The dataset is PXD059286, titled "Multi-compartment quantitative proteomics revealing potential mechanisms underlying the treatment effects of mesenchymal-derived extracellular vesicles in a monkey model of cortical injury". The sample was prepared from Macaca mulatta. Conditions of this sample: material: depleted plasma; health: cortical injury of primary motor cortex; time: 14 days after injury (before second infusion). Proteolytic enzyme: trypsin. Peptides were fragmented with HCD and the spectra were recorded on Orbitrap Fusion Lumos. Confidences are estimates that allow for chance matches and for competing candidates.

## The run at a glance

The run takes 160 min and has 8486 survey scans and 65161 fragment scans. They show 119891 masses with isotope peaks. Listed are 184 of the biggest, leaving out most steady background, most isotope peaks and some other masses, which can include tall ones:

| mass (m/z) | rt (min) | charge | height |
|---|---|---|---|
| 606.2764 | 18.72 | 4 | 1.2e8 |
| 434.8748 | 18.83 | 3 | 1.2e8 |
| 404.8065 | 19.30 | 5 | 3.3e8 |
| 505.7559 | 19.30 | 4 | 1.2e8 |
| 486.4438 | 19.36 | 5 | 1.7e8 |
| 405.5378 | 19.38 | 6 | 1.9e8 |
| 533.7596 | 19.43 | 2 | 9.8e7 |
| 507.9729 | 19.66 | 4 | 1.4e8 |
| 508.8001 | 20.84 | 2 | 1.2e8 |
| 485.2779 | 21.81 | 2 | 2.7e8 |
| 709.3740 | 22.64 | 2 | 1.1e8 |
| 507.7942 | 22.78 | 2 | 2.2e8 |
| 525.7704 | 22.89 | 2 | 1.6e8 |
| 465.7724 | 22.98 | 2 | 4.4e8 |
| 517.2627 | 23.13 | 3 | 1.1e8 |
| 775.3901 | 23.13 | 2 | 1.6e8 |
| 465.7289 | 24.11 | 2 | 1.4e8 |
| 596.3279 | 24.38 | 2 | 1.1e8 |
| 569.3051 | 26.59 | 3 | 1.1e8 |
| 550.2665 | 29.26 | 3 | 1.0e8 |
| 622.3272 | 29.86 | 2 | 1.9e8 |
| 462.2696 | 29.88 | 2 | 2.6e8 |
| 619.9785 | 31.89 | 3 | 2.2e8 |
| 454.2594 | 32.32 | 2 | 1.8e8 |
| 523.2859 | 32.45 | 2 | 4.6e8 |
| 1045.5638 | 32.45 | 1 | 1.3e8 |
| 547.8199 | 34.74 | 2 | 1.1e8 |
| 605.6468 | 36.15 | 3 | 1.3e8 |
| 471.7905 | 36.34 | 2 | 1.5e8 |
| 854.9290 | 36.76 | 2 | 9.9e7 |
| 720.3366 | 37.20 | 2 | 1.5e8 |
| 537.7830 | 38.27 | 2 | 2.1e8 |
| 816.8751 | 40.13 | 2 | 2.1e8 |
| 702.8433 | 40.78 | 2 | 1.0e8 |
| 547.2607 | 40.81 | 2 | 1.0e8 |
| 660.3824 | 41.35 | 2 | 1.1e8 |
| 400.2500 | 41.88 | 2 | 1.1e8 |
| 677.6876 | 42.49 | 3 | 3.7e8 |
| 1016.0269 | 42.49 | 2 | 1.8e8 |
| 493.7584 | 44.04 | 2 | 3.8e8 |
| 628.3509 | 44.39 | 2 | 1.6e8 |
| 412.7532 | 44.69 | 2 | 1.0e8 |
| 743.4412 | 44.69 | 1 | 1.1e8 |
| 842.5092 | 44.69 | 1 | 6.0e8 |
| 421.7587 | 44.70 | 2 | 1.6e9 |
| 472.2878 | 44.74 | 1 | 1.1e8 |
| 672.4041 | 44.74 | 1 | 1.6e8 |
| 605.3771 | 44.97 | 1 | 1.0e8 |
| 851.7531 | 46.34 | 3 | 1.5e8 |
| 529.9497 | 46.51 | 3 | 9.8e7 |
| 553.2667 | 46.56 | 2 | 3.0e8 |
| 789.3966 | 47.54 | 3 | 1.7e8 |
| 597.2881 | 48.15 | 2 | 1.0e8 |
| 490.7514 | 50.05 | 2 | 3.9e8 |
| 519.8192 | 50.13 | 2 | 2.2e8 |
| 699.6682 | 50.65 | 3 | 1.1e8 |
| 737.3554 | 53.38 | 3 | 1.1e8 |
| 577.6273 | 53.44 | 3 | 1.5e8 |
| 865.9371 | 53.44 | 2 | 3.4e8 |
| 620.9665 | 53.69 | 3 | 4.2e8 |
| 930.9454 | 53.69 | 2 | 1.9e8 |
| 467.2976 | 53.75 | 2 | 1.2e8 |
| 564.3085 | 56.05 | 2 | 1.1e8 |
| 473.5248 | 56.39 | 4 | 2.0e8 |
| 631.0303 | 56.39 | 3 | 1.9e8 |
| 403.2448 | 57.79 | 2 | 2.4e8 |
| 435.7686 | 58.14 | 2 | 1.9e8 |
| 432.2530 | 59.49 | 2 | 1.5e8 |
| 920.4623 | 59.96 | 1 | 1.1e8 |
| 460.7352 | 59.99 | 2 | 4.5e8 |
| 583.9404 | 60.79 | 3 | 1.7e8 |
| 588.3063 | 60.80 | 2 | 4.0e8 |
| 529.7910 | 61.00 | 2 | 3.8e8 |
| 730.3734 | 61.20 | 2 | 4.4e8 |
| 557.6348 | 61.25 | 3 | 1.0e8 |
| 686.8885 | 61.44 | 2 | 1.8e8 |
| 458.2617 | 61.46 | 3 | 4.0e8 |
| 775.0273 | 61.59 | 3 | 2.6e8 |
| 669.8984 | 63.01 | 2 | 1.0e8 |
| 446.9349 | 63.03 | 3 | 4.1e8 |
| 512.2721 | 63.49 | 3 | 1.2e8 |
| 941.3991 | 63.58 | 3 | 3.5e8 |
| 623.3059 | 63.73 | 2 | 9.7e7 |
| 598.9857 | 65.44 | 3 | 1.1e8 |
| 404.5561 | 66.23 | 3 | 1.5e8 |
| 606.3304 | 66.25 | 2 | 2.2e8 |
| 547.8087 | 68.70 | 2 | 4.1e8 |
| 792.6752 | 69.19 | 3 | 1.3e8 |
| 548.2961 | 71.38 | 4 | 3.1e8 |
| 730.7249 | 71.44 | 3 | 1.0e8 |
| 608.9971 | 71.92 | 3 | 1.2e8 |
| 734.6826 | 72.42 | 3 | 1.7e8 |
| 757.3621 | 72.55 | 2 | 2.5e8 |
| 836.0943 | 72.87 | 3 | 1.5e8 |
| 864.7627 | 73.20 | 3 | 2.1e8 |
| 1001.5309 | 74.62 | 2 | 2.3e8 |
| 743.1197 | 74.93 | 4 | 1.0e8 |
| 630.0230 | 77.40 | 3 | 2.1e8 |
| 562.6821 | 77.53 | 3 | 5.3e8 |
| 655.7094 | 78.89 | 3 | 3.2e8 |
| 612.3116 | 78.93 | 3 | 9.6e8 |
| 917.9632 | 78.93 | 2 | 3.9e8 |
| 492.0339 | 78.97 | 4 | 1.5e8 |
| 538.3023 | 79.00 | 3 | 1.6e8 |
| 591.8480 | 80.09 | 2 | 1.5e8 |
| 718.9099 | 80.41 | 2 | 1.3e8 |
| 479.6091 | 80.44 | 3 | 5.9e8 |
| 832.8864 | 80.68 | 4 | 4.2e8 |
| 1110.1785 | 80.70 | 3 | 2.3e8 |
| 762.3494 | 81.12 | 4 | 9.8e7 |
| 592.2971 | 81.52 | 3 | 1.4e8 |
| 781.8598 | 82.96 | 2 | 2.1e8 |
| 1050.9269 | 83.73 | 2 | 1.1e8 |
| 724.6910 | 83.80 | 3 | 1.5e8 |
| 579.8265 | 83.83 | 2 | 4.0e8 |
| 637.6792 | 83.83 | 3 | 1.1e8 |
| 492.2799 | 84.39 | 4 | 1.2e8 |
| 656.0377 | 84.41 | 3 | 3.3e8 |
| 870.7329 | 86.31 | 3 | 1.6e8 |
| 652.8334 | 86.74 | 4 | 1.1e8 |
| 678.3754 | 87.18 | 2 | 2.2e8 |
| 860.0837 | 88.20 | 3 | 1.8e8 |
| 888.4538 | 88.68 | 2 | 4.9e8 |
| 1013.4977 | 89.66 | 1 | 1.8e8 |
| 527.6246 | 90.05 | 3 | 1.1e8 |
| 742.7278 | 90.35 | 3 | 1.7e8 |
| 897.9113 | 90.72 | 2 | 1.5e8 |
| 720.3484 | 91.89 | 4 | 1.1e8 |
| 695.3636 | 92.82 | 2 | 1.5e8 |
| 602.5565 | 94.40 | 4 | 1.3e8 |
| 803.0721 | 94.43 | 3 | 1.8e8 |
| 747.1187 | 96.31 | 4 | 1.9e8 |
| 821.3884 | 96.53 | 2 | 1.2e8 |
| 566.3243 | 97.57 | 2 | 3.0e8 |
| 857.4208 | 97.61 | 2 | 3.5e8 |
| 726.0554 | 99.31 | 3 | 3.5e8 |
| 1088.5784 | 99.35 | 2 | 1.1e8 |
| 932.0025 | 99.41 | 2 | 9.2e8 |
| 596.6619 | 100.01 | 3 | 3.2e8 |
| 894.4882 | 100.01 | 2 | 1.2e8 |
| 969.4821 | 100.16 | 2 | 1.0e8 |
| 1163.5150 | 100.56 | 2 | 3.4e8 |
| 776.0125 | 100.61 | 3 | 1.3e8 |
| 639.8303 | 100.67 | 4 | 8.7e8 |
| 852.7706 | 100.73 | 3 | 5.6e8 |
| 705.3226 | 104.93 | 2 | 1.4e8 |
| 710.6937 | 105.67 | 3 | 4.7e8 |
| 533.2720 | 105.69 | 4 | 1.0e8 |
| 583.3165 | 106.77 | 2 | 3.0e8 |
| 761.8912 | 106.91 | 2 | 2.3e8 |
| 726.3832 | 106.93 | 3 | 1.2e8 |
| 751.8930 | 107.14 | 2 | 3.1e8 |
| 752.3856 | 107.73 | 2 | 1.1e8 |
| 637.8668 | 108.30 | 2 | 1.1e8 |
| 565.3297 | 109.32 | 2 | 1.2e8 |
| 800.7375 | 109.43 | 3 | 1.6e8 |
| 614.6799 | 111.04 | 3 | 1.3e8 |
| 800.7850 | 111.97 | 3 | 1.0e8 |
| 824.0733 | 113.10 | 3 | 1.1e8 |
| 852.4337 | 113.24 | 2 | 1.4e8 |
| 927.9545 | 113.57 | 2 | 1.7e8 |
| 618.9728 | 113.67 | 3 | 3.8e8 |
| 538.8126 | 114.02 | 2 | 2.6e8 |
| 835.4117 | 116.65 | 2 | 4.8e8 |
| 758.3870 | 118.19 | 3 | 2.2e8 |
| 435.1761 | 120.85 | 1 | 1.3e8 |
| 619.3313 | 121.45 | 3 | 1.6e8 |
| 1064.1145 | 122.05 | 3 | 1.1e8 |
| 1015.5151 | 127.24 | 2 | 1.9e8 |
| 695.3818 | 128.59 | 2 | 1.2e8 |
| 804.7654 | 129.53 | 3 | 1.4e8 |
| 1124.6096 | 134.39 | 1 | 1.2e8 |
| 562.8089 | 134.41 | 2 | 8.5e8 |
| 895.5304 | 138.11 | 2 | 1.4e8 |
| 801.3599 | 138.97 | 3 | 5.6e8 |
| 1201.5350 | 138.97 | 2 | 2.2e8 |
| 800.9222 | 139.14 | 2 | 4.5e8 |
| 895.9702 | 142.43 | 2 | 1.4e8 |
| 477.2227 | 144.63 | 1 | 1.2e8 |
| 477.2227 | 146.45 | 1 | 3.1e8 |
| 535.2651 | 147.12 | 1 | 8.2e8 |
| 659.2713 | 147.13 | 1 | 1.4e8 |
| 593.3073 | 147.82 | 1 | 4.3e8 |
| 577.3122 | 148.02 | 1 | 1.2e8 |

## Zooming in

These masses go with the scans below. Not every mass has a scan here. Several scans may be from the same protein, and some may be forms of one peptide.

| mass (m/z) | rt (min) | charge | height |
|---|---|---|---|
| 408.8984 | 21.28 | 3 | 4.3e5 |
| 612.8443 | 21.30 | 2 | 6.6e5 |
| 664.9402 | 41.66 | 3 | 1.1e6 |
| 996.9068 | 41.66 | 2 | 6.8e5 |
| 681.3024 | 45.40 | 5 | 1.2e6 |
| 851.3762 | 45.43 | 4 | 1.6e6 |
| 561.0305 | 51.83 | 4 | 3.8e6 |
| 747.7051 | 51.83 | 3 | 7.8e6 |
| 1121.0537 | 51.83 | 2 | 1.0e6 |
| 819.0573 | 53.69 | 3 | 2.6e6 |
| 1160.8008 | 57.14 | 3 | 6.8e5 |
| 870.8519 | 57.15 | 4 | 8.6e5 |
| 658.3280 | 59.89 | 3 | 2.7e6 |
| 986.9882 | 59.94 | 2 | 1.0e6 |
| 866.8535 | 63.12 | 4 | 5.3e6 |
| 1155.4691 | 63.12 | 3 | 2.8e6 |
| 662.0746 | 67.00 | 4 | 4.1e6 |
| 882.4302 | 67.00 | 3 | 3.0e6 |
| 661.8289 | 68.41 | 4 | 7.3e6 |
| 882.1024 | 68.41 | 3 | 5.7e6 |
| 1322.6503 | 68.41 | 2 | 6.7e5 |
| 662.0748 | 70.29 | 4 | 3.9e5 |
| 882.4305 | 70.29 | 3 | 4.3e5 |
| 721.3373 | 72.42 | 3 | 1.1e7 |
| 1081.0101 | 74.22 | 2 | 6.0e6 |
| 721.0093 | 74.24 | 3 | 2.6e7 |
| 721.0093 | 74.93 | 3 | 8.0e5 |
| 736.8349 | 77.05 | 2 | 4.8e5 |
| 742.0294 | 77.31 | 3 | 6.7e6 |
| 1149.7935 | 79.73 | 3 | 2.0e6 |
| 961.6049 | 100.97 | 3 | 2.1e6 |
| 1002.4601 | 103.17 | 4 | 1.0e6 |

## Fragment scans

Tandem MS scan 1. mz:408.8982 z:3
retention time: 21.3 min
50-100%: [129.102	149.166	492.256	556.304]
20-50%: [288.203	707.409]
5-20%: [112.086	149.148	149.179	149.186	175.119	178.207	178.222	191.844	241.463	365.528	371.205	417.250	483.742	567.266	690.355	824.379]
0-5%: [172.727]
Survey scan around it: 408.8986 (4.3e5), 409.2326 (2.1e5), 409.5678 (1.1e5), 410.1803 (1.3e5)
Assignment: IKHRTGDEIR
Assignment confidence: almost certain, 99%
Source protein: Complement factor H (CFH, H9H3P6)
Fragment assignments: 175.119: y1 | 288.203: y2 | 417.250: y3 | 690.355: y6 | 492.256: y8²⁺ | 556.304: y9²⁺ | 371.205: y9³⁺ | 483.742: y8-NH3²⁺ | 112.086: R-NH3 immonium

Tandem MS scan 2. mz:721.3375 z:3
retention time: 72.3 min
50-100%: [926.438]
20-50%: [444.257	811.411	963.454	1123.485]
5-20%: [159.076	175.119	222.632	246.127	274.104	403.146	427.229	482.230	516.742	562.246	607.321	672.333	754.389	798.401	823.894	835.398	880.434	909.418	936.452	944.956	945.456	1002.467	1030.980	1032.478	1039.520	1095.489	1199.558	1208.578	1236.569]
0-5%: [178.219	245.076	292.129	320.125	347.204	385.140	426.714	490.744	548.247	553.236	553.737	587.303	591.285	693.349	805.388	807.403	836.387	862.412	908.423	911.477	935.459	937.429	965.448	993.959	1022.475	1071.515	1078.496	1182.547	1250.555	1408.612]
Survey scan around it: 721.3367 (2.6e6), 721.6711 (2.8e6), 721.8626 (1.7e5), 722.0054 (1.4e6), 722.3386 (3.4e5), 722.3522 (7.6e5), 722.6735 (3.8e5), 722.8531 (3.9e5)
Assignment: TGDEIRYQC(cam)IN(deam)GFYPATR
Assignment confidence: almost certain, 99%
Source protein: Complement factor H (CFH, H9H3P6)
Fragment assignments: 175.119: y1 | 347.204: y3 | 444.257: y4 | 222.632: y4²⁺ | 607.321: y5 | 754.389: y6 | 811.411: y7 | 926.438: y8 | 1039.520: y9 | 1199.558: y10 | 823.894: y13²⁺ | 880.434: y14²⁺ | 944.956: y15²⁺ | 1002.467: y16²⁺ | 1030.980: y17²⁺ | 159.076: b2 | 274.104: b3 | 403.146: b4 | 672.333: b6 | 835.398: b7 | 963.454: b8 | 482.230: b8²⁺ | 1123.485: b9 | 562.246: b9²⁺ | 1236.569: b10 | 1408.612: b12 | 427.229: y4-NH3 | 908.423: y8-H2O | 909.418: y8-NH3 | 993.959: y16-NH3²⁺ | 385.140: b4-H2O | 553.236: b9-H2O²⁺ | 553.737: b9-NH3²⁺ | 807.403: a7 | 935.459: a8 | 1095.489: a9 | 1208.578: a10 | 245.076: internal-DE | 292.129: internal-YQ | 320.125: internal-N(deam)GF | 945.456: y15²⁺ 13C

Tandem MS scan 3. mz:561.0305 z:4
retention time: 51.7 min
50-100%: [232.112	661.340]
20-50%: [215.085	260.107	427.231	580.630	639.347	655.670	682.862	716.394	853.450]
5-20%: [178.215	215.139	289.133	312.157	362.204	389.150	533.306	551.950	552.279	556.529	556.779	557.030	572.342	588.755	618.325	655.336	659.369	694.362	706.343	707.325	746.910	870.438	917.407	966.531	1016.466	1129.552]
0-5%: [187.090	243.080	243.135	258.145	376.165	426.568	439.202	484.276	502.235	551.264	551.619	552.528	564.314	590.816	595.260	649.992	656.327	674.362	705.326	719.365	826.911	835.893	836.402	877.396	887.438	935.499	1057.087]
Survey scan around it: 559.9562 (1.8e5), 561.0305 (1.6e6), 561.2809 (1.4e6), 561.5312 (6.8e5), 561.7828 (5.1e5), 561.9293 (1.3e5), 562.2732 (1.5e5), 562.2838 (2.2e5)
Assignment: C(cam)VEISC(cam)KSPDVIHGSPISQK
Assignment confidence: almost certain, 99%
Source protein: Complement factor H (CFH, H9H3P6)
Fragment assignments: 362.204: y3 | 572.342: y5 | 659.369: y6 | 716.394: y7 | 853.450: y8 | 427.231: y8²⁺ | 966.531: y9 | 533.306: y10²⁺ | 590.816: y11²⁺ | 639.347: y12²⁺ | 426.568: y12³⁺ | 682.862: y13²⁺ | 746.910: y14²⁺ | 551.619: y15³⁺ | 870.438: y16²⁺ | 580.630: y16³⁺ | 618.325: y17³⁺ | 661.340: y18³⁺ | 694.362: y19³⁺ | 260.107: b2 | 389.150: b3 | 502.235: b4 | 877.396: b7 | 439.202: b7²⁺ | 588.755: b10²⁺ | 258.145: y2-NH3 | 232.112: a2 | 556.529: parent-H2O⁴⁺ | 556.779: parent-NH3⁴⁺ | 215.139: internal-EI-CO | 243.135: internal-EI | 289.133: internal-C(cam)K | 312.157: internal-PDV | 376.165: internal-SC(cam)K | 551.950: y15³⁺ 13C | 552.279: y15³⁺ 13C2 | 557.030: parent-NH3⁴⁺ 13C

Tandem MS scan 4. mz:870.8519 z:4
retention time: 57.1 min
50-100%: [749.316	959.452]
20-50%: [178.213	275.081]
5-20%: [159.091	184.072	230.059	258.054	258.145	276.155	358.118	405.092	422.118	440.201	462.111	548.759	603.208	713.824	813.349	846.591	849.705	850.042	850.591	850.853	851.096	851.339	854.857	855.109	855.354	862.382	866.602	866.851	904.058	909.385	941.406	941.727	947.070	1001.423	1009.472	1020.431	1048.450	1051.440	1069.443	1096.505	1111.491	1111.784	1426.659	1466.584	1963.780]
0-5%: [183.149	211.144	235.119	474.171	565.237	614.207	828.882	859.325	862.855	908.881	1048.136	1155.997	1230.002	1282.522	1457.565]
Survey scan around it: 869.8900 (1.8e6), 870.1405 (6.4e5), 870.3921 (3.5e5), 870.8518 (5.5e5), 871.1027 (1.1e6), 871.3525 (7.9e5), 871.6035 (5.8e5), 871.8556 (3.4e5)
Assignment: C(cam)NM(ox)GYEYSERGDSVC(cam)TESGWHPLPSC(cam)EEK
Assignment confidence: almost certain, 99%
Source protein: Complement factor H (CFH, H9H3P6)
Fragment assignments: 276.155: y2 | 565.237: y4 | 749.316: y6 | 959.452: y8 | 1096.505: y9 | 548.759: y9²⁺ | 1426.659: y12 | 713.824: y12²⁺ | 828.882: y14²⁺ | 908.881: y15²⁺ | 849.705: y22³⁺ | 904.058: y23³⁺ | 947.070: y24³⁺ | 1001.423: y25³⁺ | 1020.431: y26³⁺ | 1069.443: y27³⁺ | 275.081: b2 | 422.118: b3 | 258.145: y2-H2O | 258.054: b2-NH3 | 358.118: b3-CH4SO | 405.092: b3-NH3 | 462.111: b4-NH3 | 854.857: parent-CH4SO⁴⁺ | 866.602: parent-NH3⁴⁺ | 183.149: internal-PL-CO | 211.144: internal-PL | 235.119: internal-HP | 603.208: internal-PSC(cam)EE | 159.091: W immonium | 850.042: y22³⁺ 13C | 855.109: parent-CH4SO⁴⁺ 13C | 855.354: parent-CH4SO⁴⁺ 13C2 | 866.851: parent-NH3⁴⁺ 13C | 909.385: y15²⁺ 13C

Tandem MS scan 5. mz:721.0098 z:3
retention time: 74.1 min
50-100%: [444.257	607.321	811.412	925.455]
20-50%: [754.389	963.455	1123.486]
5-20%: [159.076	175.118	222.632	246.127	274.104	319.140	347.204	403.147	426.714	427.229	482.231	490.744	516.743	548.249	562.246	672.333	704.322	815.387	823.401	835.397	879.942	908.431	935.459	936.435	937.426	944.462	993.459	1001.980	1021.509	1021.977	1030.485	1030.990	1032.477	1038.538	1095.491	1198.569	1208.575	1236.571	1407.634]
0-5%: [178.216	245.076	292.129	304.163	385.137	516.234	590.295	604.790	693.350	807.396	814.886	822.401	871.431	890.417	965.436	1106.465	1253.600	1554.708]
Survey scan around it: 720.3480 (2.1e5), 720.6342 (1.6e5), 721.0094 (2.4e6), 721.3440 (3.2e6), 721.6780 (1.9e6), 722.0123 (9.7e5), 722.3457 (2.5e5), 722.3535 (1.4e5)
Relative to scan 2, the neutral mass is about 0.98 Da lighter. Recurring here: scan 2's b10, y1, y3, y4, y4²⁺, y5, y6 and y7. Shifted by that mass, divided by the ion's charge: that scan's b12 to 1407.634, y8 to 925.455, y9 to 1038.538, y10 to 1198.569, y13²⁺ to 823.401.
Assignment: TGDEIRYQC(cam)INGFYPATR
Assignment confidence: almost certain, 99%
Source protein: Complement factor H (CFH, H9H3P6)
Fragment assignments: 175.118: y1 | 347.204: y3 | 444.257: y4 | 222.632: y4²⁺ | 607.321: y5 | 304.163: y5²⁺ | 754.389: y6 | 811.412: y7 | 925.455: y8 | 1038.538: y9 | 1198.569: y10 | 823.401: y13²⁺ | 879.942: y14²⁺ | 944.462: y15²⁺ | 1001.980: y16²⁺ | 1030.485: y17²⁺ | 159.076: b2 | 274.104: b3 | 403.147: b4 | 516.234: b5 | 672.333: b6 | 835.397: b7 | 963.455: b8 | 482.231: b8²⁺ | 1123.486: b9 | 562.246: b9²⁺ | 1236.571: b10 | 1407.634: b12 | 704.322: b12²⁺ | 1554.708: b13 | 427.229: y4-NH3 | 590.295: y5-NH3 | 908.431: y8-NH3 | 1021.509: y9-NH3 | 814.886: y13-NH3²⁺ | 871.431: y14-NH3²⁺ | 935.459: y15-H2O²⁺ | 993.459: y16-NH3²⁺ | 1021.977: y17-NH3²⁺ | 385.137: b4-H2O | 1106.465: b9-NH3 | 807.396: a7 | 1095.491: a9 | 1208.575: a10 | 245.076: internal-DE | 292.129: internal-YQ | 319.140: internal-NGF | 815.387: y13-NH3²⁺ 13C | 1030.990: y17²⁺ 13C

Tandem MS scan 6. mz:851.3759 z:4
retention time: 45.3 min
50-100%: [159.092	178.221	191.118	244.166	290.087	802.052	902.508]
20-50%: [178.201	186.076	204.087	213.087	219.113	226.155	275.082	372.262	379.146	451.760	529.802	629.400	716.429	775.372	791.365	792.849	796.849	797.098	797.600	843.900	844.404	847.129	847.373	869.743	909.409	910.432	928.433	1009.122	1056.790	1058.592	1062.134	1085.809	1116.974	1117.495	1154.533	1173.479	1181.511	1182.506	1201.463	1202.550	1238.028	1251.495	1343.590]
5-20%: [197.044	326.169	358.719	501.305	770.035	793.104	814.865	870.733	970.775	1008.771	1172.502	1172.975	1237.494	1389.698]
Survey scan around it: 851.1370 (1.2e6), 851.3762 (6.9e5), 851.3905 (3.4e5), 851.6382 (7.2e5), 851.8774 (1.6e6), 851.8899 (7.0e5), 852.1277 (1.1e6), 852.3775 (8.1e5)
Assignment: FAC(cam)NSGYKIEGDNEMHC(cam)SEDGVWSKEKPK
Assignment confidence: almost certain, 99%
Source protein: Complement factor H (CFH, H9H3P6)
Fragment assignments: 244.166: y2 | 372.262: y3 | 501.305: y4 | 629.400: y5 | 716.429: y6 | 358.719: y6²⁺ | 902.508: y7 | 451.760: y7²⁺ | 1058.592: y9 | 529.802: y9²⁺ | 1389.698: y12 | 775.372: y13²⁺ | 843.900: y14²⁺ | 909.409: y15²⁺ | 1116.974: y19²⁺ | 1181.511: y20²⁺ | 970.775: y25³⁺ | 1008.771: y26³⁺ | 1062.134: y27³⁺ | 796.849: y27⁴⁺ | 1085.809: y28³⁺ | 219.113: b2 | 379.146: b3 | 1201.463: b21²⁺ | 226.155: y2-H2O | 1172.502: y20-H2O²⁺ | 191.118: a2 | 847.129: parent-NH3⁴⁺ | 275.082: internal-C(cam)N | 159.092: W immonium | 797.098: y27⁴⁺ 13C | 844.404: y14²⁺ 13C | 847.373: parent-NH3⁴⁺ 13C

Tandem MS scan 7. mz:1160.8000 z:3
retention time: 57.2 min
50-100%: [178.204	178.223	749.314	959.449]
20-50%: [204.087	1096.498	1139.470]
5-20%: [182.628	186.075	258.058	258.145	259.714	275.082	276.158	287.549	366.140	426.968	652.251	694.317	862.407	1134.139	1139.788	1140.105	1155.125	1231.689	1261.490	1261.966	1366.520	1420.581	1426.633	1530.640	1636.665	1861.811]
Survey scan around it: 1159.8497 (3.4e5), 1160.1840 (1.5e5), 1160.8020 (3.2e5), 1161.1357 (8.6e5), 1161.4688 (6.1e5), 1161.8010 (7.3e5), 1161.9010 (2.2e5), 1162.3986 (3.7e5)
The same neutral mass as scan 4, in a different charge state and at about the same time. The peaks in common include scan 4's b2, y2, y6, y8, y9 and y12.
Assignment: C(cam)NM(ox)GYEYSERGDSVC(cam)TESGWHPLPSC(cam)EEK
Assignment confidence: highly likely, 90%
Source protein: Complement factor H (CFH, H9H3P6)
Fragment assignments: 276.158: y2 | 652.251: y5 | 749.314: y6 | 862.407: y7 | 959.449: y8 | 1096.498: y9 | 1426.633: y12 | 275.082: b2 | 1261.490: b21²⁺ | 1366.520: b23²⁺ | 258.145: y2-H2O | 258.058: b2-NH3 | 1139.470: parent-CH4SO³⁺ | 1155.125: parent-NH3³⁺

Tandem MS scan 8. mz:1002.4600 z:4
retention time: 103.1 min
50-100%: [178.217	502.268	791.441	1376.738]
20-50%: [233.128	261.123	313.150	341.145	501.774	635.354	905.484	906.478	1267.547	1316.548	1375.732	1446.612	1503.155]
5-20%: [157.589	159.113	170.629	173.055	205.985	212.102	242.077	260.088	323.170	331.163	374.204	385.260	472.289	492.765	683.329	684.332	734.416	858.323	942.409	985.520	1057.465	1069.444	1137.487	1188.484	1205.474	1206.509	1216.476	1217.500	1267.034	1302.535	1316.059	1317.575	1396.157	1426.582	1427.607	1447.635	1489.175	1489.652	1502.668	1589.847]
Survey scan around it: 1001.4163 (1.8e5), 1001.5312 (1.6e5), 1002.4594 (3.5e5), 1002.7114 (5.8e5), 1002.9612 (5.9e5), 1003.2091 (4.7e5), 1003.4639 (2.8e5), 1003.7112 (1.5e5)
Assignment: GDSVC(cam)TESGWHPLPSC(cam)EEKTC(cam)NVPYIPNGVYSPLR picked at isotope +1
Assignment confidence: more likely than not, 70%
Competing matches: GDSVC(cam)TESGWHPLPSC(cam)EEKTC(cam)N(deam)VPYIPNGVYSPLR, less likely, 20%
Source protein: Complement factor H (CFH, H9H3P6)
Fragment assignments, assuming the first: 385.260: y3 | 472.289: y4 | 635.354: y5 | 734.416: y6 | 791.441: y7 | 905.484: y8 | 501.774: y9²⁺ | 1375.732: y12 | 173.055: b2 | 260.088: b3 | 1216.476: b11 | 1426.582: b13 | 1316.059: b23²⁺ | 1502.668: b26²⁺ | 985.520: y9-NH3 | 492.765: y9-H2O²⁺ | 242.077: b3-H2O | 341.145: b4-H2O | 1376.738: y12 13C

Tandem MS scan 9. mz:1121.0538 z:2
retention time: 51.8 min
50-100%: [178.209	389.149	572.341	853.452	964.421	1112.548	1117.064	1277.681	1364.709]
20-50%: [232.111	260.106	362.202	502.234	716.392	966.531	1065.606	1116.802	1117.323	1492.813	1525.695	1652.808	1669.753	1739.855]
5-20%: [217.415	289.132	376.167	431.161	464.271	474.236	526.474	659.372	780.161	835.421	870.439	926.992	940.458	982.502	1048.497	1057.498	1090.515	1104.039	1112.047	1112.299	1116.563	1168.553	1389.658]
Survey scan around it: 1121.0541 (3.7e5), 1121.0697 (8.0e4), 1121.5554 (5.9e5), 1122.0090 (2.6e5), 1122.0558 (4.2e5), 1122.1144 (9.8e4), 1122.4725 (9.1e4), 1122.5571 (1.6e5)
Same neutral mass as scan 3, at another charge and at about the same time. Recurring here: scan 3's b4, y3, y5, y6, y7, y8, y9 and y16²⁺.
Assignment: C(cam)VEISC(cam)KSPDVIHGSPISQK
Assignment confidence: almost certain, 99%
Source protein: Complement factor H (CFH, H9H3P6)
Fragment assignments: 362.202: y3 | 572.341: y5 | 659.372: y6 | 716.392: y7 | 853.452: y8 | 966.531: y9 | 1065.606: y10 | 1277.681: y12 | 1364.709: y13 | 1492.813: y14 | 1739.855: y16 | 870.439: y16²⁺ | 926.992: y17²⁺ | 260.106: b2 | 389.149: b3 | 502.234: b4 | 964.421: b8 | 1525.695: b13 | 1669.753: b15 | 940.458: b17²⁺ | 982.502: y18-H2O²⁺ | 232.111: a2 | 474.236: a4 | 1112.047: parent-H2O²⁺ | 1112.548: parent-NH3²⁺ | 289.132: internal-C(cam)K | 376.167: internal-SC(cam)K

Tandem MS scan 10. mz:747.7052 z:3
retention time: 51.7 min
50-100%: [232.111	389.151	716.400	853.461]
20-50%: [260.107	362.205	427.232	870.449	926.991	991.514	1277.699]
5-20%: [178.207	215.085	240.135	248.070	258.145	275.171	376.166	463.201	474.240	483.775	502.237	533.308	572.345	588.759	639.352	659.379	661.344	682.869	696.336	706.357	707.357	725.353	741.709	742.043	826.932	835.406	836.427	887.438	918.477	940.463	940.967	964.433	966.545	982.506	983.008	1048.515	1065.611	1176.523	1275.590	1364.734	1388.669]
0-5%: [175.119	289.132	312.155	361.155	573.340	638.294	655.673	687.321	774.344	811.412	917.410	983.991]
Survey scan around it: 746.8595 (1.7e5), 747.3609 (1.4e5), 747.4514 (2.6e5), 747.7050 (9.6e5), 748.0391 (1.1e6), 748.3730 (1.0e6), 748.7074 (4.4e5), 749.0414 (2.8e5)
The same neutral mass as scan 9, in a different charge state and at about the same time. Recurring here: scan 9's y7, y8, y9, y10, y12, y13, y16²⁺ and y17²⁺.
Assignment: C(cam)VEISC(cam)KSPDVIHGSPISQK
Assignment confidence: almost certain, 99%
Source protein: Complement factor H (CFH, H9H3P6)
Fragment assignments: 275.171: y2 | 362.205: y3 | 572.345: y5 | 659.379: y6 | 716.400: y7 | 853.461: y8 | 427.232: y8²⁺ | 966.545: y9 | 483.775: y9²⁺ | 1065.611: y10 | 533.308: y10²⁺ | 1277.699: y12 | 639.352: y12²⁺ | 1364.734: y13 | 682.869: y13²⁺ | 826.932: y15²⁺ | 870.449: y16²⁺ | 926.991: y17²⁺ | 991.514: y18²⁺ | 661.344: y18³⁺ | 260.107: b2 | 389.151: b3 | 502.237: b4 | 964.433: b8 | 1176.523: b10 | 588.759: b10²⁺ | 1275.590: b11 | 638.294: b11²⁺ | 1388.669: b12 | 940.463: b17²⁺ | 983.991: b18²⁺ | 258.145: y2-NH3 | 836.427: y8-NH3 | 918.477: y17-NH3²⁺ | 982.506: y18-H2O²⁺ | 983.008: y18-NH3²⁺ | 232.111: a2 | 361.155: a3 | 474.240: a4 | 741.709: parent-H2O³⁺ | 742.043: parent-NH3³⁺ | 248.070: internal-SC(cam) | 376.166: internal-SC(cam)K | 463.201: internal-SC(cam)KS | 940.967: b17²⁺ 13C

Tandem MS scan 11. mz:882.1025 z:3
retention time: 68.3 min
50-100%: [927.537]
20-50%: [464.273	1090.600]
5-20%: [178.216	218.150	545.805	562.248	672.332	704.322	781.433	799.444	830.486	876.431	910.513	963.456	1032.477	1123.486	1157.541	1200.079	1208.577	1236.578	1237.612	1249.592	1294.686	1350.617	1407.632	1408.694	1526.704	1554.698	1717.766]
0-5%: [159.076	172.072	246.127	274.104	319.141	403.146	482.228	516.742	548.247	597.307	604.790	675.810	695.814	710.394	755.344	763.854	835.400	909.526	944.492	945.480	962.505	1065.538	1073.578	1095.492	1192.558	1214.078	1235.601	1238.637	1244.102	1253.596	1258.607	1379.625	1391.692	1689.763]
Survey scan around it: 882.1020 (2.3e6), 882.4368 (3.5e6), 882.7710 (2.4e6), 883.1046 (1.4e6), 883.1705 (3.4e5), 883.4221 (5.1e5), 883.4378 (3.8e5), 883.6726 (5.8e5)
Compared with scan 5, the neutral mass is about 483.28 Da heavier. Recurring here: scan 5's b8, b8²⁺, b9, b9²⁺, b10, b12, b12²⁺ and b13. Moved by the same mass, divided by the ion's charge: scan 5's y3 to 830.486 (y8 here), y4 to 927.537 (y9 here), y4²⁺ to 464.273 (y9²⁺ here), y5 to 1090.600 (y10 here), y5²⁺ to 545.805 (y10²⁺ here).
Assignment: TGDEIRYQC(cam)INGFYPATRGNIAK
Assignment confidence: almost certain, 99%
Source protein: Complement factor H (CFH, H9H3P6)
Fragment assignments: 218.150: y2 | 830.486: y8 | 927.537: y9 | 464.273: y9²⁺ | 1090.600: y10 | 545.805: y10²⁺ | 1294.686: y12 | 159.076: b2 | 274.104: b3 | 403.146: b4 | 672.332: b6 | 835.400: b7 | 963.456: b8 | 482.228: b8²⁺ | 1123.486: b9 | 562.248: b9²⁺ | 1236.578: b10 | 1350.617: b11 | 675.810: b11²⁺ | 1407.632: b12 | 704.322: b12²⁺ | 1554.698: b13 | 1717.766: b14 | 1157.541: b20²⁺ | 1214.078: b21²⁺ | 1249.592: b22²⁺ | 909.526: y9-H2O | 910.513: y9-NH3 | 1073.578: y10-NH3 | 1391.692: y13-NH3 | 695.814: b12-NH3²⁺ | 1095.492: a9 | 1208.577: a10 | 1526.704: a13 | 1689.763: a14 | 876.431: parent-NH3³⁺ | 172.072: internal-NG | 319.141: internal-NGF | 597.307: internal-PATRGN

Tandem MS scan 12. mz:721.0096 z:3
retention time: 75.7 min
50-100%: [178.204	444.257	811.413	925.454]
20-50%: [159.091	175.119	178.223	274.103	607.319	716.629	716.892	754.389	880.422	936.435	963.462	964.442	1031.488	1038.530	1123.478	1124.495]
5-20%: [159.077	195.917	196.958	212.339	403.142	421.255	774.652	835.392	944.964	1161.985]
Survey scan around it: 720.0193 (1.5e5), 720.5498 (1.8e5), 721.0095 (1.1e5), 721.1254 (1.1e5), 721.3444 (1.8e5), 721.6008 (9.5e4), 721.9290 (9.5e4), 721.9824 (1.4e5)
The same precursor as scan 5, but 2 min later. Shared peaks include scan 5's b9, y1, y4, y5, y6, y7, y8 and y9.
Assignment: TGDEIRYQC(cam)INGFYPATR
Assignment confidence: almost certain, 99%
Source protein: Complement factor H (CFH, H9H3P6)
Fragment assignments: 175.119: y1 | 444.257: y4 | 607.319: y5 | 754.389: y6 | 811.413: y7 | 925.454: y8 | 1038.530: y9 | 159.077: b2 | 274.103: b3 | 403.142: b4 | 835.392: b7 | 963.462: b8 | 1123.478: b9

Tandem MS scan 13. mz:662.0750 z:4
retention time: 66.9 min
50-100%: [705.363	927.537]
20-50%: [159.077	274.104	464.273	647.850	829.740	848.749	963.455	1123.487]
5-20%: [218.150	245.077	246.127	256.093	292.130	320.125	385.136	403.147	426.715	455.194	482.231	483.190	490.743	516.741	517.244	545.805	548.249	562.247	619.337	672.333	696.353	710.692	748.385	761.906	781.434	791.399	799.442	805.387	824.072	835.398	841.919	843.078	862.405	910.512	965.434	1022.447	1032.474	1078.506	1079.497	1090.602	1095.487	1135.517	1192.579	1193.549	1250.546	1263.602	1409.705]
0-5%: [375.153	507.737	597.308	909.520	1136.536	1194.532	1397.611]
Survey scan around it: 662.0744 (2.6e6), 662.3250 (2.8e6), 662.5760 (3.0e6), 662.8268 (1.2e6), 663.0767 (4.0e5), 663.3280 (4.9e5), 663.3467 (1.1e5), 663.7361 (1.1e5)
Against scan 11, this peptide measures about 0.99 Da heavier. Recurring here: that scan's b8²⁺, b9, b9²⁺, y2, y9, y9²⁺, y10 and y10²⁺.
Assignment: TGDEIRYQC(cam)IN(deam)GFYPATRGNIAK
Assignment confidence: almost certain, 99%
Source protein: Complement factor H (CFH, H9H3P6)
Fragment assignments: 218.150: y2 | 927.537: y9 | 464.273: y9²⁺ | 1090.602: y10 | 545.805: y10²⁺ | 619.337: y11²⁺ | 647.850: y12²⁺ | 705.363: y13²⁺ | 761.906: y14²⁺ | 841.919: y15²⁺ | 710.692: y18³⁺ | 748.385: y19³⁺ | 791.399: y20³⁺ | 829.740: y21³⁺ | 848.749: y22³⁺ | 159.077: b2 | 274.104: b3 | 403.147: b4 | 672.333: b6 | 835.398: b7 | 963.455: b8 | 482.231: b8²⁺ | 1123.487: b9 | 562.247: b9²⁺ | 909.520: y9-H2O | 910.512: y9-NH3 | 696.353: y13-H2O²⁺ | 256.093: b3-H2O | 385.136: b4-H2O | 375.153: a4 | 1095.487: a9 | 245.077: internal-DE | 292.130: internal-YQ | 320.125: internal-N(deam)GF | 483.190: internal-N(deam)GFY | 597.308: internal-PATRGN

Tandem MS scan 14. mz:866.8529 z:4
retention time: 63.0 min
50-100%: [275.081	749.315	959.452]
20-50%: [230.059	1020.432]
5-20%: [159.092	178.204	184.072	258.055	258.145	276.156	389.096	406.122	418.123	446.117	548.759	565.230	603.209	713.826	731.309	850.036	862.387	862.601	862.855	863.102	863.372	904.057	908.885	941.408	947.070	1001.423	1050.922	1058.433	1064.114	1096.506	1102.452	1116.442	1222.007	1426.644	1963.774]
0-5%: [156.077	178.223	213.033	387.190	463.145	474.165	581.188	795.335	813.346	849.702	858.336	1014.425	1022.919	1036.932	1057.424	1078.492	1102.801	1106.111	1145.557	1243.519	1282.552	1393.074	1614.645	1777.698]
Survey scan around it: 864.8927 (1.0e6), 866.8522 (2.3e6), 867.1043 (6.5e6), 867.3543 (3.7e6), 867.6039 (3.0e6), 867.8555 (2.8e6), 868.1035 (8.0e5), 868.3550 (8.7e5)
Compared with scan 7, the neutral mass is about 16.00 Da lighter. Recurring here: scan 7's b2, y2, y6, y8, y9 and y12.
Assignment: C(cam)NMGYEYSERGDSVC(cam)TESGWHPLPSC(cam)EEK
Assignment confidence: almost certain, 99%
Source protein: Complement factor H (CFH, H9H3P6)
Fragment assignments: 276.156: y2 | 565.230: y4 | 749.315: y6 | 959.452: y8 | 1096.506: y9 | 548.759: y9²⁺ | 1426.644: y12 | 713.826: y12²⁺ | 908.885: y15²⁺ | 849.702: y22³⁺ | 904.057: y23³⁺ | 947.070: y24³⁺ | 1001.423: y25³⁺ | 1020.432: y26³⁺ | 1064.114: y27³⁺ | 275.081: b2 | 406.122: b3 | 463.145: b4 | 258.145: y2-H2O | 387.190: y3-H2O | 731.309: y6-H2O | 1078.492: y9-H2O | 258.055: b2-NH3 | 389.096: b3-NH3 | 446.117: b4-NH3 | 862.601: parent-NH3⁴⁺ | 474.165: internal-PSC(cam)E | 603.209: internal-PSC(cam)EE | 159.092: W immonium | 850.036: y22³⁺ 13C | 862.855: parent-NH3⁴⁺ 13C | 863.102: parent-NH3⁴⁺ 13C2

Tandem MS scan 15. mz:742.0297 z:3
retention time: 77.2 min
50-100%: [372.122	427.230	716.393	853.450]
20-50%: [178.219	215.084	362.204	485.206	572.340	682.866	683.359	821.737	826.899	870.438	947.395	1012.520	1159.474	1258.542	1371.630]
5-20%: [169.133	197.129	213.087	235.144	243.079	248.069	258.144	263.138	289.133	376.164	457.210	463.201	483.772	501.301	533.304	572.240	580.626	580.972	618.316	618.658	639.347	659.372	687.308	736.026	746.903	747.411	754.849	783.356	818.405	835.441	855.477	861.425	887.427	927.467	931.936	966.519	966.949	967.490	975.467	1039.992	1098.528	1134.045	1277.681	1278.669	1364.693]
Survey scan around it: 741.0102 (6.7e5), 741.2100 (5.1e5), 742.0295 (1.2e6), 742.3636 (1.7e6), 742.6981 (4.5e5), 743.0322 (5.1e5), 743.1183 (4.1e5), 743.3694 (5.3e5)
Against scan 3, this peptide measures about 17.03 Da lighter. Shared peaks include that scan's y7, y8, y8²⁺, y10²⁺, y12²⁺, y13²⁺, y14²⁺ and y16²⁺. Moved by the same mass: scan 3's b2 to 243.079, b3 to 372.122, b4 to 485.206.
Assignment: C(pyrocam)VEISC(cam)KSPDVIHGSPISQK
Assignment confidence: more likely than not, 75%
Source protein: Complement factor H (CFH, H9H3P6), if the peptide is right
Fragment assignments: 362.204: y3 | 572.340: y5 | 659.372: y6 | 716.393: y7 | 853.450: y8 | 427.230: y8²⁺ | 483.772: y9²⁺ | 533.304: y10²⁺ | 1277.681: y12 | 639.347: y12²⁺ | 682.866: y13²⁺ | 746.903: y14²⁺ | 870.438: y16²⁺ | 243.079: b2 | 372.122: b3 | 485.206: b4 | 572.240: b5 | 947.395: b8 | 1159.474: b10 | 1258.542: b11 | 1371.630: b12 | 754.849: b13²⁺ | 783.356: b14²⁺ | 931.936: b17²⁺ | 975.467: b18²⁺ | 258.144: y2-NH3 | 835.441: y8-H2O | 818.405: y15-NH3²⁺ | 861.425: y16-H2O²⁺ | 966.949: b18-NH3²⁺ | 215.084: a2 | 457.210: a4 | 736.026: parent-H2O³⁺ | 213.087: internal-PD | 248.069: internal-SC(cam) | 289.133: internal-C(cam)K | 376.164: internal-SC(cam)K

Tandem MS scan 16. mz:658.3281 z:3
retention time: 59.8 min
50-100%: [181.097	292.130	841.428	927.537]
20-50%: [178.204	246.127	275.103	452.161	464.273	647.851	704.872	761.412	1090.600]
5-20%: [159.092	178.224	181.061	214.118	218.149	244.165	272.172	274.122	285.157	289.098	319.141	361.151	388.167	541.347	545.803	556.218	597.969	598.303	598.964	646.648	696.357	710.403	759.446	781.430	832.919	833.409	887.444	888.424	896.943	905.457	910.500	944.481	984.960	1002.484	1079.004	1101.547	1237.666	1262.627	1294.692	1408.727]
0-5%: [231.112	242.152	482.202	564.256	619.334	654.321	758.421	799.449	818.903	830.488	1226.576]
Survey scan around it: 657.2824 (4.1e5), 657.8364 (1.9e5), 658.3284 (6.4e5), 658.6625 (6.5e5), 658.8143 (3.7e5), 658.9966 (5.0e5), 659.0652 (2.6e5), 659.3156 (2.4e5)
Against scan 11, the neutral mass is about 671.32 Da lighter. The peaks in common include that scan's y2, y8, y9, y9²⁺, y10, y10²⁺ and y12. Shifted by that mass: scan 11's b8 to 292.130 (b2 here), b9 to 452.161 (b3 here).
Assignment: YQC(cam)INGFYPATRGNIAK
Assignment confidence: almost certain, 99%
Source protein: Complement factor H (CFH, H9H3P6)
Fragment assignments: 218.149: y2 | 759.446: y7 | 830.488: y8 | 927.537: y9 | 464.273: y9²⁺ | 1090.600: y10 | 545.803: y10²⁺ | 1237.666: y11 | 619.334: y11²⁺ | 1294.692: y12 | 647.851: y12²⁺ | 1408.727: y13 | 704.872: y13²⁺ | 761.412: y14²⁺ | 841.428: y15²⁺ | 905.457: y16²⁺ | 292.130: b2 | 452.161: b3 | 910.500: y9-NH3 | 696.357: y13-NH3²⁺ | 832.919: y15-NH3²⁺ | 896.943: y16-NH3²⁺ | 274.122: b2-H2O | 275.103: b2-NH3 | 285.157: internal-ING | 289.098: internal-QC(cam) | 319.141: internal-NGF | 388.167: internal-C(cam)IN | 482.202: internal-NGFY

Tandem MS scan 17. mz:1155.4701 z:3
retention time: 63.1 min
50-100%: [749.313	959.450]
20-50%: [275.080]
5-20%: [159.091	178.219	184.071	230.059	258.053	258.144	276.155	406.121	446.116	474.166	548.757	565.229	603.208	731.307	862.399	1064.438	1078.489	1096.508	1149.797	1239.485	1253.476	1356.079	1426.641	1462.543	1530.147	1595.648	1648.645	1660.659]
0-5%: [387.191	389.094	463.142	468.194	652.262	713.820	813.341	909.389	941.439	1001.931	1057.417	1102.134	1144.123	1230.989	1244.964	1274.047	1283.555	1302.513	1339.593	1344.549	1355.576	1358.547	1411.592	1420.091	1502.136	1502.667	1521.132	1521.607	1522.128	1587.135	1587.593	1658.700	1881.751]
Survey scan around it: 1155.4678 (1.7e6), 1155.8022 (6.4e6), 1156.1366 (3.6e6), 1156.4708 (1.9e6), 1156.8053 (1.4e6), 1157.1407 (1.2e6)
The same neutral mass as scan 14, at another charge and at about the same time. The peaks in common include scan 14's y2, y4, y6, y8, y9, y9²⁺, y12 and y12²⁺.
Assignment: C(cam)NMGYEYSERGDSVC(cam)TESGWHPLPSC(cam)EEK
Assignment confidence: almost certain, 99%
Source protein: Complement factor H (CFH, H9H3P6)
Fragment assignments: 276.155: y2 | 565.229: y4 | 652.262: y5 | 749.313: y6 | 862.399: y7 | 959.450: y8 | 1096.508: y9 | 548.757: y9²⁺ | 1426.641: y12 | 713.820: y12²⁺ | 1001.931: y17²⁺ | 1274.047: y22²⁺ | 1355.576: y23²⁺ | 1420.091: y24²⁺ | 1530.147: y26²⁺ | 1595.648: y27²⁺ | 275.080: b2 | 406.121: b3 | 463.142: b4 | 1462.543: b12 | 1648.645: b14 | 1253.476: b21²⁺ | 1358.547: b23²⁺ | 258.144: y2-H2O | 387.191: y3-H2O | 731.307: y6-H2O | 941.439: y8-H2O | 1078.489: y9-H2O | 1411.592: y24-NH3²⁺ | 1521.132: y26-H2O²⁺ | 1587.135: y27-NH3²⁺ | 258.053: b2-NH3 | 389.094: b3-NH3 | 446.116: b4-NH3 | 1244.964: b21-NH3²⁺ | 1521.607: b26-H2O²⁺ | 1149.797: parent-NH3³⁺ | 474.166: internal-PSC(cam)E | 603.208: internal-PSC(cam)EE | 159.091: W immonium | 1356.079: y23²⁺ 13C

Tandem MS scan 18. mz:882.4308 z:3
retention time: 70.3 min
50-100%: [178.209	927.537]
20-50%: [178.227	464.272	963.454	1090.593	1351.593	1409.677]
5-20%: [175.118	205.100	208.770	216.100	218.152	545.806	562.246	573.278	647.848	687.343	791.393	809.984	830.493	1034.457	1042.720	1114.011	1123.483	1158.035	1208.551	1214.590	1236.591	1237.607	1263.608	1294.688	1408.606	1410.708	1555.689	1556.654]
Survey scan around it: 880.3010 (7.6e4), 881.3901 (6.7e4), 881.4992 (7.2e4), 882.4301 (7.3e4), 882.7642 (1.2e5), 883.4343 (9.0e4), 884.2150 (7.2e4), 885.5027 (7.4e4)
Same neutral mass as scan 13, in a different charge state, but 3 min later. Shared peaks include that scan's b9, b9²⁺, y2, y9, y9²⁺, y10, y10²⁺ and y12²⁺.
Assignment: TGDEIRYQC(cam)IN(deam)GFYPATRGNIAK
Assignment confidence: highly likely, 90%
Source protein: Complement factor H (CFH, H9H3P6)
Fragment assignments: 218.152: y2 | 830.493: y8 | 927.537: y9 | 464.272: y9²⁺ | 1090.593: y10 | 545.806: y10²⁺ | 1294.688: y12 | 647.848: y12²⁺ | 963.454: b8 | 1123.483: b9 | 562.246: b9²⁺ | 1351.593: b11 | 1408.606: b12 | 1555.689: b13 | 1158.035: b20²⁺ | 1214.590: b21²⁺ | 1263.608: y22-H2O²⁺

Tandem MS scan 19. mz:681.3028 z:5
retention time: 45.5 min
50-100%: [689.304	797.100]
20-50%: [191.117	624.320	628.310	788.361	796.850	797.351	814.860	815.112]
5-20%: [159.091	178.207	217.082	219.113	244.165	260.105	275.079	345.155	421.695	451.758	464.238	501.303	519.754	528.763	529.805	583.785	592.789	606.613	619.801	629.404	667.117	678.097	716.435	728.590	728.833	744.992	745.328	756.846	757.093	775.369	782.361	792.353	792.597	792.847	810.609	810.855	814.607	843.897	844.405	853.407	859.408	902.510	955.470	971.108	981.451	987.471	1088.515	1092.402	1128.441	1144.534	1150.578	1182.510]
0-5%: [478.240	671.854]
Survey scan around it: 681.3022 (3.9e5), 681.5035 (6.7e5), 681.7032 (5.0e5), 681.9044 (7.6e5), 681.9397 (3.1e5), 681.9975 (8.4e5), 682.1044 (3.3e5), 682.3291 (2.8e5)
The same neutral mass as scan 6, at another charge and at about the same time. Shared peaks include scan 6's y4, y5, y6, y7, y7²⁺, y9²⁺, y13²⁺ and y14²⁺.
Assignment: FAC(cam)NSGYKIEGDNEMHC(cam)SEDGVWSKEKPK
Assignment confidence: highly likely, 90%
Source protein: Complement factor H (CFH, H9H3P6)
Fragment assignments: 244.165: y2 | 501.303: y4 | 629.404: y5 | 716.435: y6 | 902.510: y7 | 451.758: y7²⁺ | 529.805: y9²⁺ | 775.369: y13²⁺ | 843.897: y14²⁺ | 606.613: y15³⁺ | 744.992: y19³⁺ | 219.113: b2 | 191.117: a2 | 159.091: W immonium | 844.405: y14²⁺ 13C

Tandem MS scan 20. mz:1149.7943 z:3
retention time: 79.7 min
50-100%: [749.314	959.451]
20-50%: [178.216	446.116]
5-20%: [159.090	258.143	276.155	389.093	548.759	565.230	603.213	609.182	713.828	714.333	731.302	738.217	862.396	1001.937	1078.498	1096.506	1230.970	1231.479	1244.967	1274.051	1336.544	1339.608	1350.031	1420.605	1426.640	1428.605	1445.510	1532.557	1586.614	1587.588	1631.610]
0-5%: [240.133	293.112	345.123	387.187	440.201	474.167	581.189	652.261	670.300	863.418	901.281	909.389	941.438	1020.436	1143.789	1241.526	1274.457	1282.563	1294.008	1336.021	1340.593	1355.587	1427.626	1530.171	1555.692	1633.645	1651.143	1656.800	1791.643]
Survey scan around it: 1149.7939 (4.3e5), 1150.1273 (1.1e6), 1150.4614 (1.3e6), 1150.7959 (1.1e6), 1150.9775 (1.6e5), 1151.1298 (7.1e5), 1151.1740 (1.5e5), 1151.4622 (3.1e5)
Against scan 14, this peptide measures about 17.02 Da lighter. Recurring here: scan 14's y4, y6, y8, y9, y9²⁺, y12, y12²⁺ and y26³⁺. Shifted by that mass: scan 14's b3 to 389.093, b4 to 446.116.
Assignment: C(cam)N(-nh3)MGYEYSERGDSVC(cam)TESGWHPLPSC(cam)EEK
Assignment confidence: more likely than not, 70%
Source protein: Complement factor H (CFH, H9H3P6), if the peptide is right
Fragment assignments: 276.155: y2 | 565.230: y4 | 652.261: y5 | 749.314: y6 | 862.396: y7 | 959.451: y8 | 1096.506: y9 | 548.759: y9²⁺ | 1339.608: y11 | 670.300: y11²⁺ | 1426.640: y12 | 713.828: y12²⁺ | 1555.692: y13 | 1001.937: y17²⁺ | 1274.051: y22²⁺ | 1355.587: y23²⁺ | 1020.436: y26³⁺ | 389.093: b3 | 446.116: b4 | 609.182: b5 | 738.217: b6 | 901.281: b7 | 1445.510: b12 | 1532.557: b13 | 1631.610: b14 | 1791.643: b15 | 1244.967: b21²⁺ | 1350.031: b23²⁺ | 1586.614: b27²⁺ | 1651.143: b28²⁺ | 258.143: y2-H2O | 387.187: y3-H2O | 731.302: y6-H2O | 941.438: y8-H2O | 1078.498: y9-H2O | 581.189: a5 | 1143.789: parent-H2O³⁺ | 293.112: internal-YE | 345.123: internal-PSC(cam) | 474.167: internal-PSC(cam)E | 159.090: W immonium | 714.333: y12²⁺ 13C

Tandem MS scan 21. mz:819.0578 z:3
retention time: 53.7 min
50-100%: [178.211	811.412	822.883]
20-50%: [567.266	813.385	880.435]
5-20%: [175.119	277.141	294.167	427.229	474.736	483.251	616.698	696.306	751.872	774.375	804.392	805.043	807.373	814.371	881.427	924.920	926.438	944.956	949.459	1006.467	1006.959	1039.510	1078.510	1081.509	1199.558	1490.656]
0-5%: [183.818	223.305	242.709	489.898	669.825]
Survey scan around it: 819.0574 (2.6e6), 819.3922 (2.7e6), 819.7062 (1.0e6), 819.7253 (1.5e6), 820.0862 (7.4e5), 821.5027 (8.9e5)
Relative to scan 2, this peptide measures about 293.16 Da heavier. Shared peaks include scan 2's y1, y7, y8, y9, y10, y14²⁺ and y15²⁺. Shifted by that mass: scan 2's b3 to 567.266 (b5 here), b4 to 696.306 (b6 here).
Assignment: HRTGDEIRYQC(cam)IN(deam)GFYPATR
Assignment confidence: almost certain, 99%
Source protein: Complement factor H (CFH, H9H3P6)
Fragment assignments: 175.119: y1 | 811.412: y7 | 926.438: y8 | 1039.510: y9 | 1199.558: y10 | 1490.656: y12 | 880.435: y14²⁺ | 944.956: y15²⁺ | 1081.509: y18²⁺ | 294.167: b2 | 567.266: b5 | 696.306: b6 | 483.251: b8²⁺ | 822.883: b13²⁺ | 924.920: b15²⁺ | 1006.467: b16²⁺ | 427.229: y4-NH3 | 277.141: b2-NH3 | 474.736: b8-NH3²⁺ | 814.371: b13-NH3²⁺ | 813.385: parent-NH3³⁺ | 1006.959: b16²⁺ 13C

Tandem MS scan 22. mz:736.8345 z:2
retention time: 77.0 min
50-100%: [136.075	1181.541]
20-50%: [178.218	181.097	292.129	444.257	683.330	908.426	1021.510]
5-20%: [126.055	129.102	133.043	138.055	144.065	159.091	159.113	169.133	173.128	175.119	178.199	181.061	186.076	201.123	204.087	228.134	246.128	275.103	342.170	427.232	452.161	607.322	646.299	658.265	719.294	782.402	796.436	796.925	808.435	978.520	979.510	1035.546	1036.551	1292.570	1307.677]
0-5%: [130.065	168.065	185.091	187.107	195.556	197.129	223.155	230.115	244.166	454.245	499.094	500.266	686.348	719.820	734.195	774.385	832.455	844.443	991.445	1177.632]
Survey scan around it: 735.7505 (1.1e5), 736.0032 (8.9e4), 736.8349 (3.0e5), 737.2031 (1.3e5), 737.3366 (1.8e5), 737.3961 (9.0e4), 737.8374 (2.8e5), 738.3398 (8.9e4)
Relative to scan 16, this peptide measures about 500.31 Da lighter. Shared peaks include scan 16's b2 and b3. Shifted by that mass: that scan's y13 to 908.426 (y8 here).
Assignment: YQC(cam)IN(-nh3)GFYPATR
Assignment confidence: more likely than not, 70%
Source protein: Complement factor H (CFH, H9H3P6), if the peptide is right
Fragment assignments: 175.119: y1 | 444.257: y4 | 607.322: y5 | 908.426: y8 | 1021.510: y9 | 1181.541: y10 | 292.129: b2 | 452.161: b3 | 427.232: y4-NH3 | 1292.570: y11-NH3 | 646.299: y11-H2O²⁺ | 275.103: b2-NH3 | 133.043: C(cam) immonium | 136.075: Y immonium

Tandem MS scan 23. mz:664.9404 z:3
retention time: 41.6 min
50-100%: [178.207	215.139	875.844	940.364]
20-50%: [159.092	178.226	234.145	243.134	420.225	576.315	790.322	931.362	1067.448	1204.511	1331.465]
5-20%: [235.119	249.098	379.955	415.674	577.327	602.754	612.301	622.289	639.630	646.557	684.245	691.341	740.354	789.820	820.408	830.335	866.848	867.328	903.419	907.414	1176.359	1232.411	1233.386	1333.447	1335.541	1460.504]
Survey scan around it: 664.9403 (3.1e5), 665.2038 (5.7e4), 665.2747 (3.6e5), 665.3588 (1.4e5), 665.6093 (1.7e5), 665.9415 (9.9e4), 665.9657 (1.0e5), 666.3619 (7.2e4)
Assignment: IEGDNEMHC(cam)SEDGVWSK
Assignment confidence: almost certain, 99%
Source protein: Complement factor H (CFH, H9H3P6)
Fragment assignments: 234.145: y2 | 420.225: y3 | 576.315: y5 | 691.341: y6 | 907.414: y8 | 1067.448: y9 | 1204.511: y10 | 602.754: y10²⁺ | 1335.541: y11 | 789.820: y13²⁺ | 875.844: y15²⁺ | 940.364: y16²⁺ | 243.134: b2 | 867.328: y15-NH3²⁺ | 931.362: y16-H2O²⁺ | 215.139: a2 | 159.092: W immonium | 790.322: y13²⁺ 13C

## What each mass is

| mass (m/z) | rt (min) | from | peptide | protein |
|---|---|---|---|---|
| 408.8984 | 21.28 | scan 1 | IKHRTGDEIR | CFH |
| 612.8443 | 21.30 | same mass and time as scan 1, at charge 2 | IKHRTGDEIR | CFH |
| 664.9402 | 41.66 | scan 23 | IEGDNEMHC(cam)SEDGVWSK | CFH |
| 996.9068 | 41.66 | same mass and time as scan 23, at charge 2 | IEGDNEMHC(cam)SEDGVWSK | CFH |
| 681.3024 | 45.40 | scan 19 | FAC(cam)NSGYKIEGDNEMHC(cam)SEDGVWSKEKPK | CFH |
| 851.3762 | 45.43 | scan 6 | FAC(cam)NSGYKIEGDNEMHC(cam)SEDGVWSKEKPK | CFH |
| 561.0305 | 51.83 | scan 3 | C(cam)VEISC(cam)KSPDVIHGSPISQK | CFH |
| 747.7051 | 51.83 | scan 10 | C(cam)VEISC(cam)KSPDVIHGSPISQK | CFH |
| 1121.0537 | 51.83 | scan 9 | C(cam)VEISC(cam)KSPDVIHGSPISQK | CFH |
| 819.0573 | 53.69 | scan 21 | HRTGDEIRYQC(cam)IN(deam)GFYPATR | CFH |
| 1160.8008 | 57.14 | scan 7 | C(cam)NM(ox)GYEYSERGDSVC(cam)TESGWHPLPSC(cam)EEK | CFH |
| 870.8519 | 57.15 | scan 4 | C(cam)NM(ox)GYEYSERGDSVC(cam)TESGWHPLPSC(cam)EEK | CFH |
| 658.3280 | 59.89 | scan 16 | YQC(cam)INGFYPATRGNIAK | CFH |
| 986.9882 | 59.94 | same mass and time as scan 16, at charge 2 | YQC(cam)INGFYPATRGNIAK | CFH |
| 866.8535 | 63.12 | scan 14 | C(cam)NMGYEYSERGDSVC(cam)TESGWHPLPSC(cam)EEK | CFH |
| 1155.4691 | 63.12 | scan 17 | C(cam)NMGYEYSERGDSVC(cam)TESGWHPLPSC(cam)EEK | CFH |
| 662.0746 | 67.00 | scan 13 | TGDEIRYQC(cam)IN(deam)GFYPATRGNIAK | CFH |
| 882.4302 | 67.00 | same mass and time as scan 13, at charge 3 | TGDEIRYQC(cam)IN(deam)GFYPATRGNIAK | CFH |
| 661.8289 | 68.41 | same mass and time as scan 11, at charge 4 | TGDEIRYQC(cam)INGFYPATRGNIAK | CFH |
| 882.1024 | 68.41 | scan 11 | TGDEIRYQC(cam)INGFYPATRGNIAK | CFH |
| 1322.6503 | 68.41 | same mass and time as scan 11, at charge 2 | TGDEIRYQC(cam)INGFYPATRGNIAK | CFH |
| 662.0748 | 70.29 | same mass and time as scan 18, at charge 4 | TGDEIRYQC(cam)IN(deam)GFYPATRGNIAK | CFH |
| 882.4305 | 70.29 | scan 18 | TGDEIRYQC(cam)IN(deam)GFYPATRGNIAK | CFH |
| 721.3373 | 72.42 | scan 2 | TGDEIRYQC(cam)IN(deam)GFYPATR | CFH |
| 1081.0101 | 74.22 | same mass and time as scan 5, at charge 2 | TGDEIRYQC(cam)INGFYPATR | CFH |
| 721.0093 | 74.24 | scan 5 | TGDEIRYQC(cam)INGFYPATR | CFH |
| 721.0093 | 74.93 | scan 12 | TGDEIRYQC(cam)INGFYPATR | CFH |
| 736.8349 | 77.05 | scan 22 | YQC(cam)IN(-nh3)GFYPATR (uncertain) | CFH, if the peptide is right |
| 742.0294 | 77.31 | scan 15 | C(pyrocam)VEISC(cam)KSPDVIHGSPISQK (uncertain) | CFH, if the peptide is right |
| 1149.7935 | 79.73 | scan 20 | C(cam)N(-nh3)MGYEYSERGDSVC(cam)TESGWHPLPSC(cam)EEK (uncertain) | CFH, if the peptide is right |
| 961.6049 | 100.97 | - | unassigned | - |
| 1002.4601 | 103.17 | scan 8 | GDSVC(cam)TESGWHPLPSC(cam)EEKTC(cam)NVPYIPNGVYSPLR picked at isotope +1 (uncertain) | CFH |

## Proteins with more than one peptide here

- Scans 1, 2, 3, 4, 5, 6, 7, 8, 9, 10, 11, 12, 13, 14, 16, 17, 18, 19, 21 and 23: 10 peptides of Complement factor H (CFH, H9H3P6). These scans cover residues 176-224 and 237-308 of its 1235 residues. Scans 15, 20 and 22 may belong here too.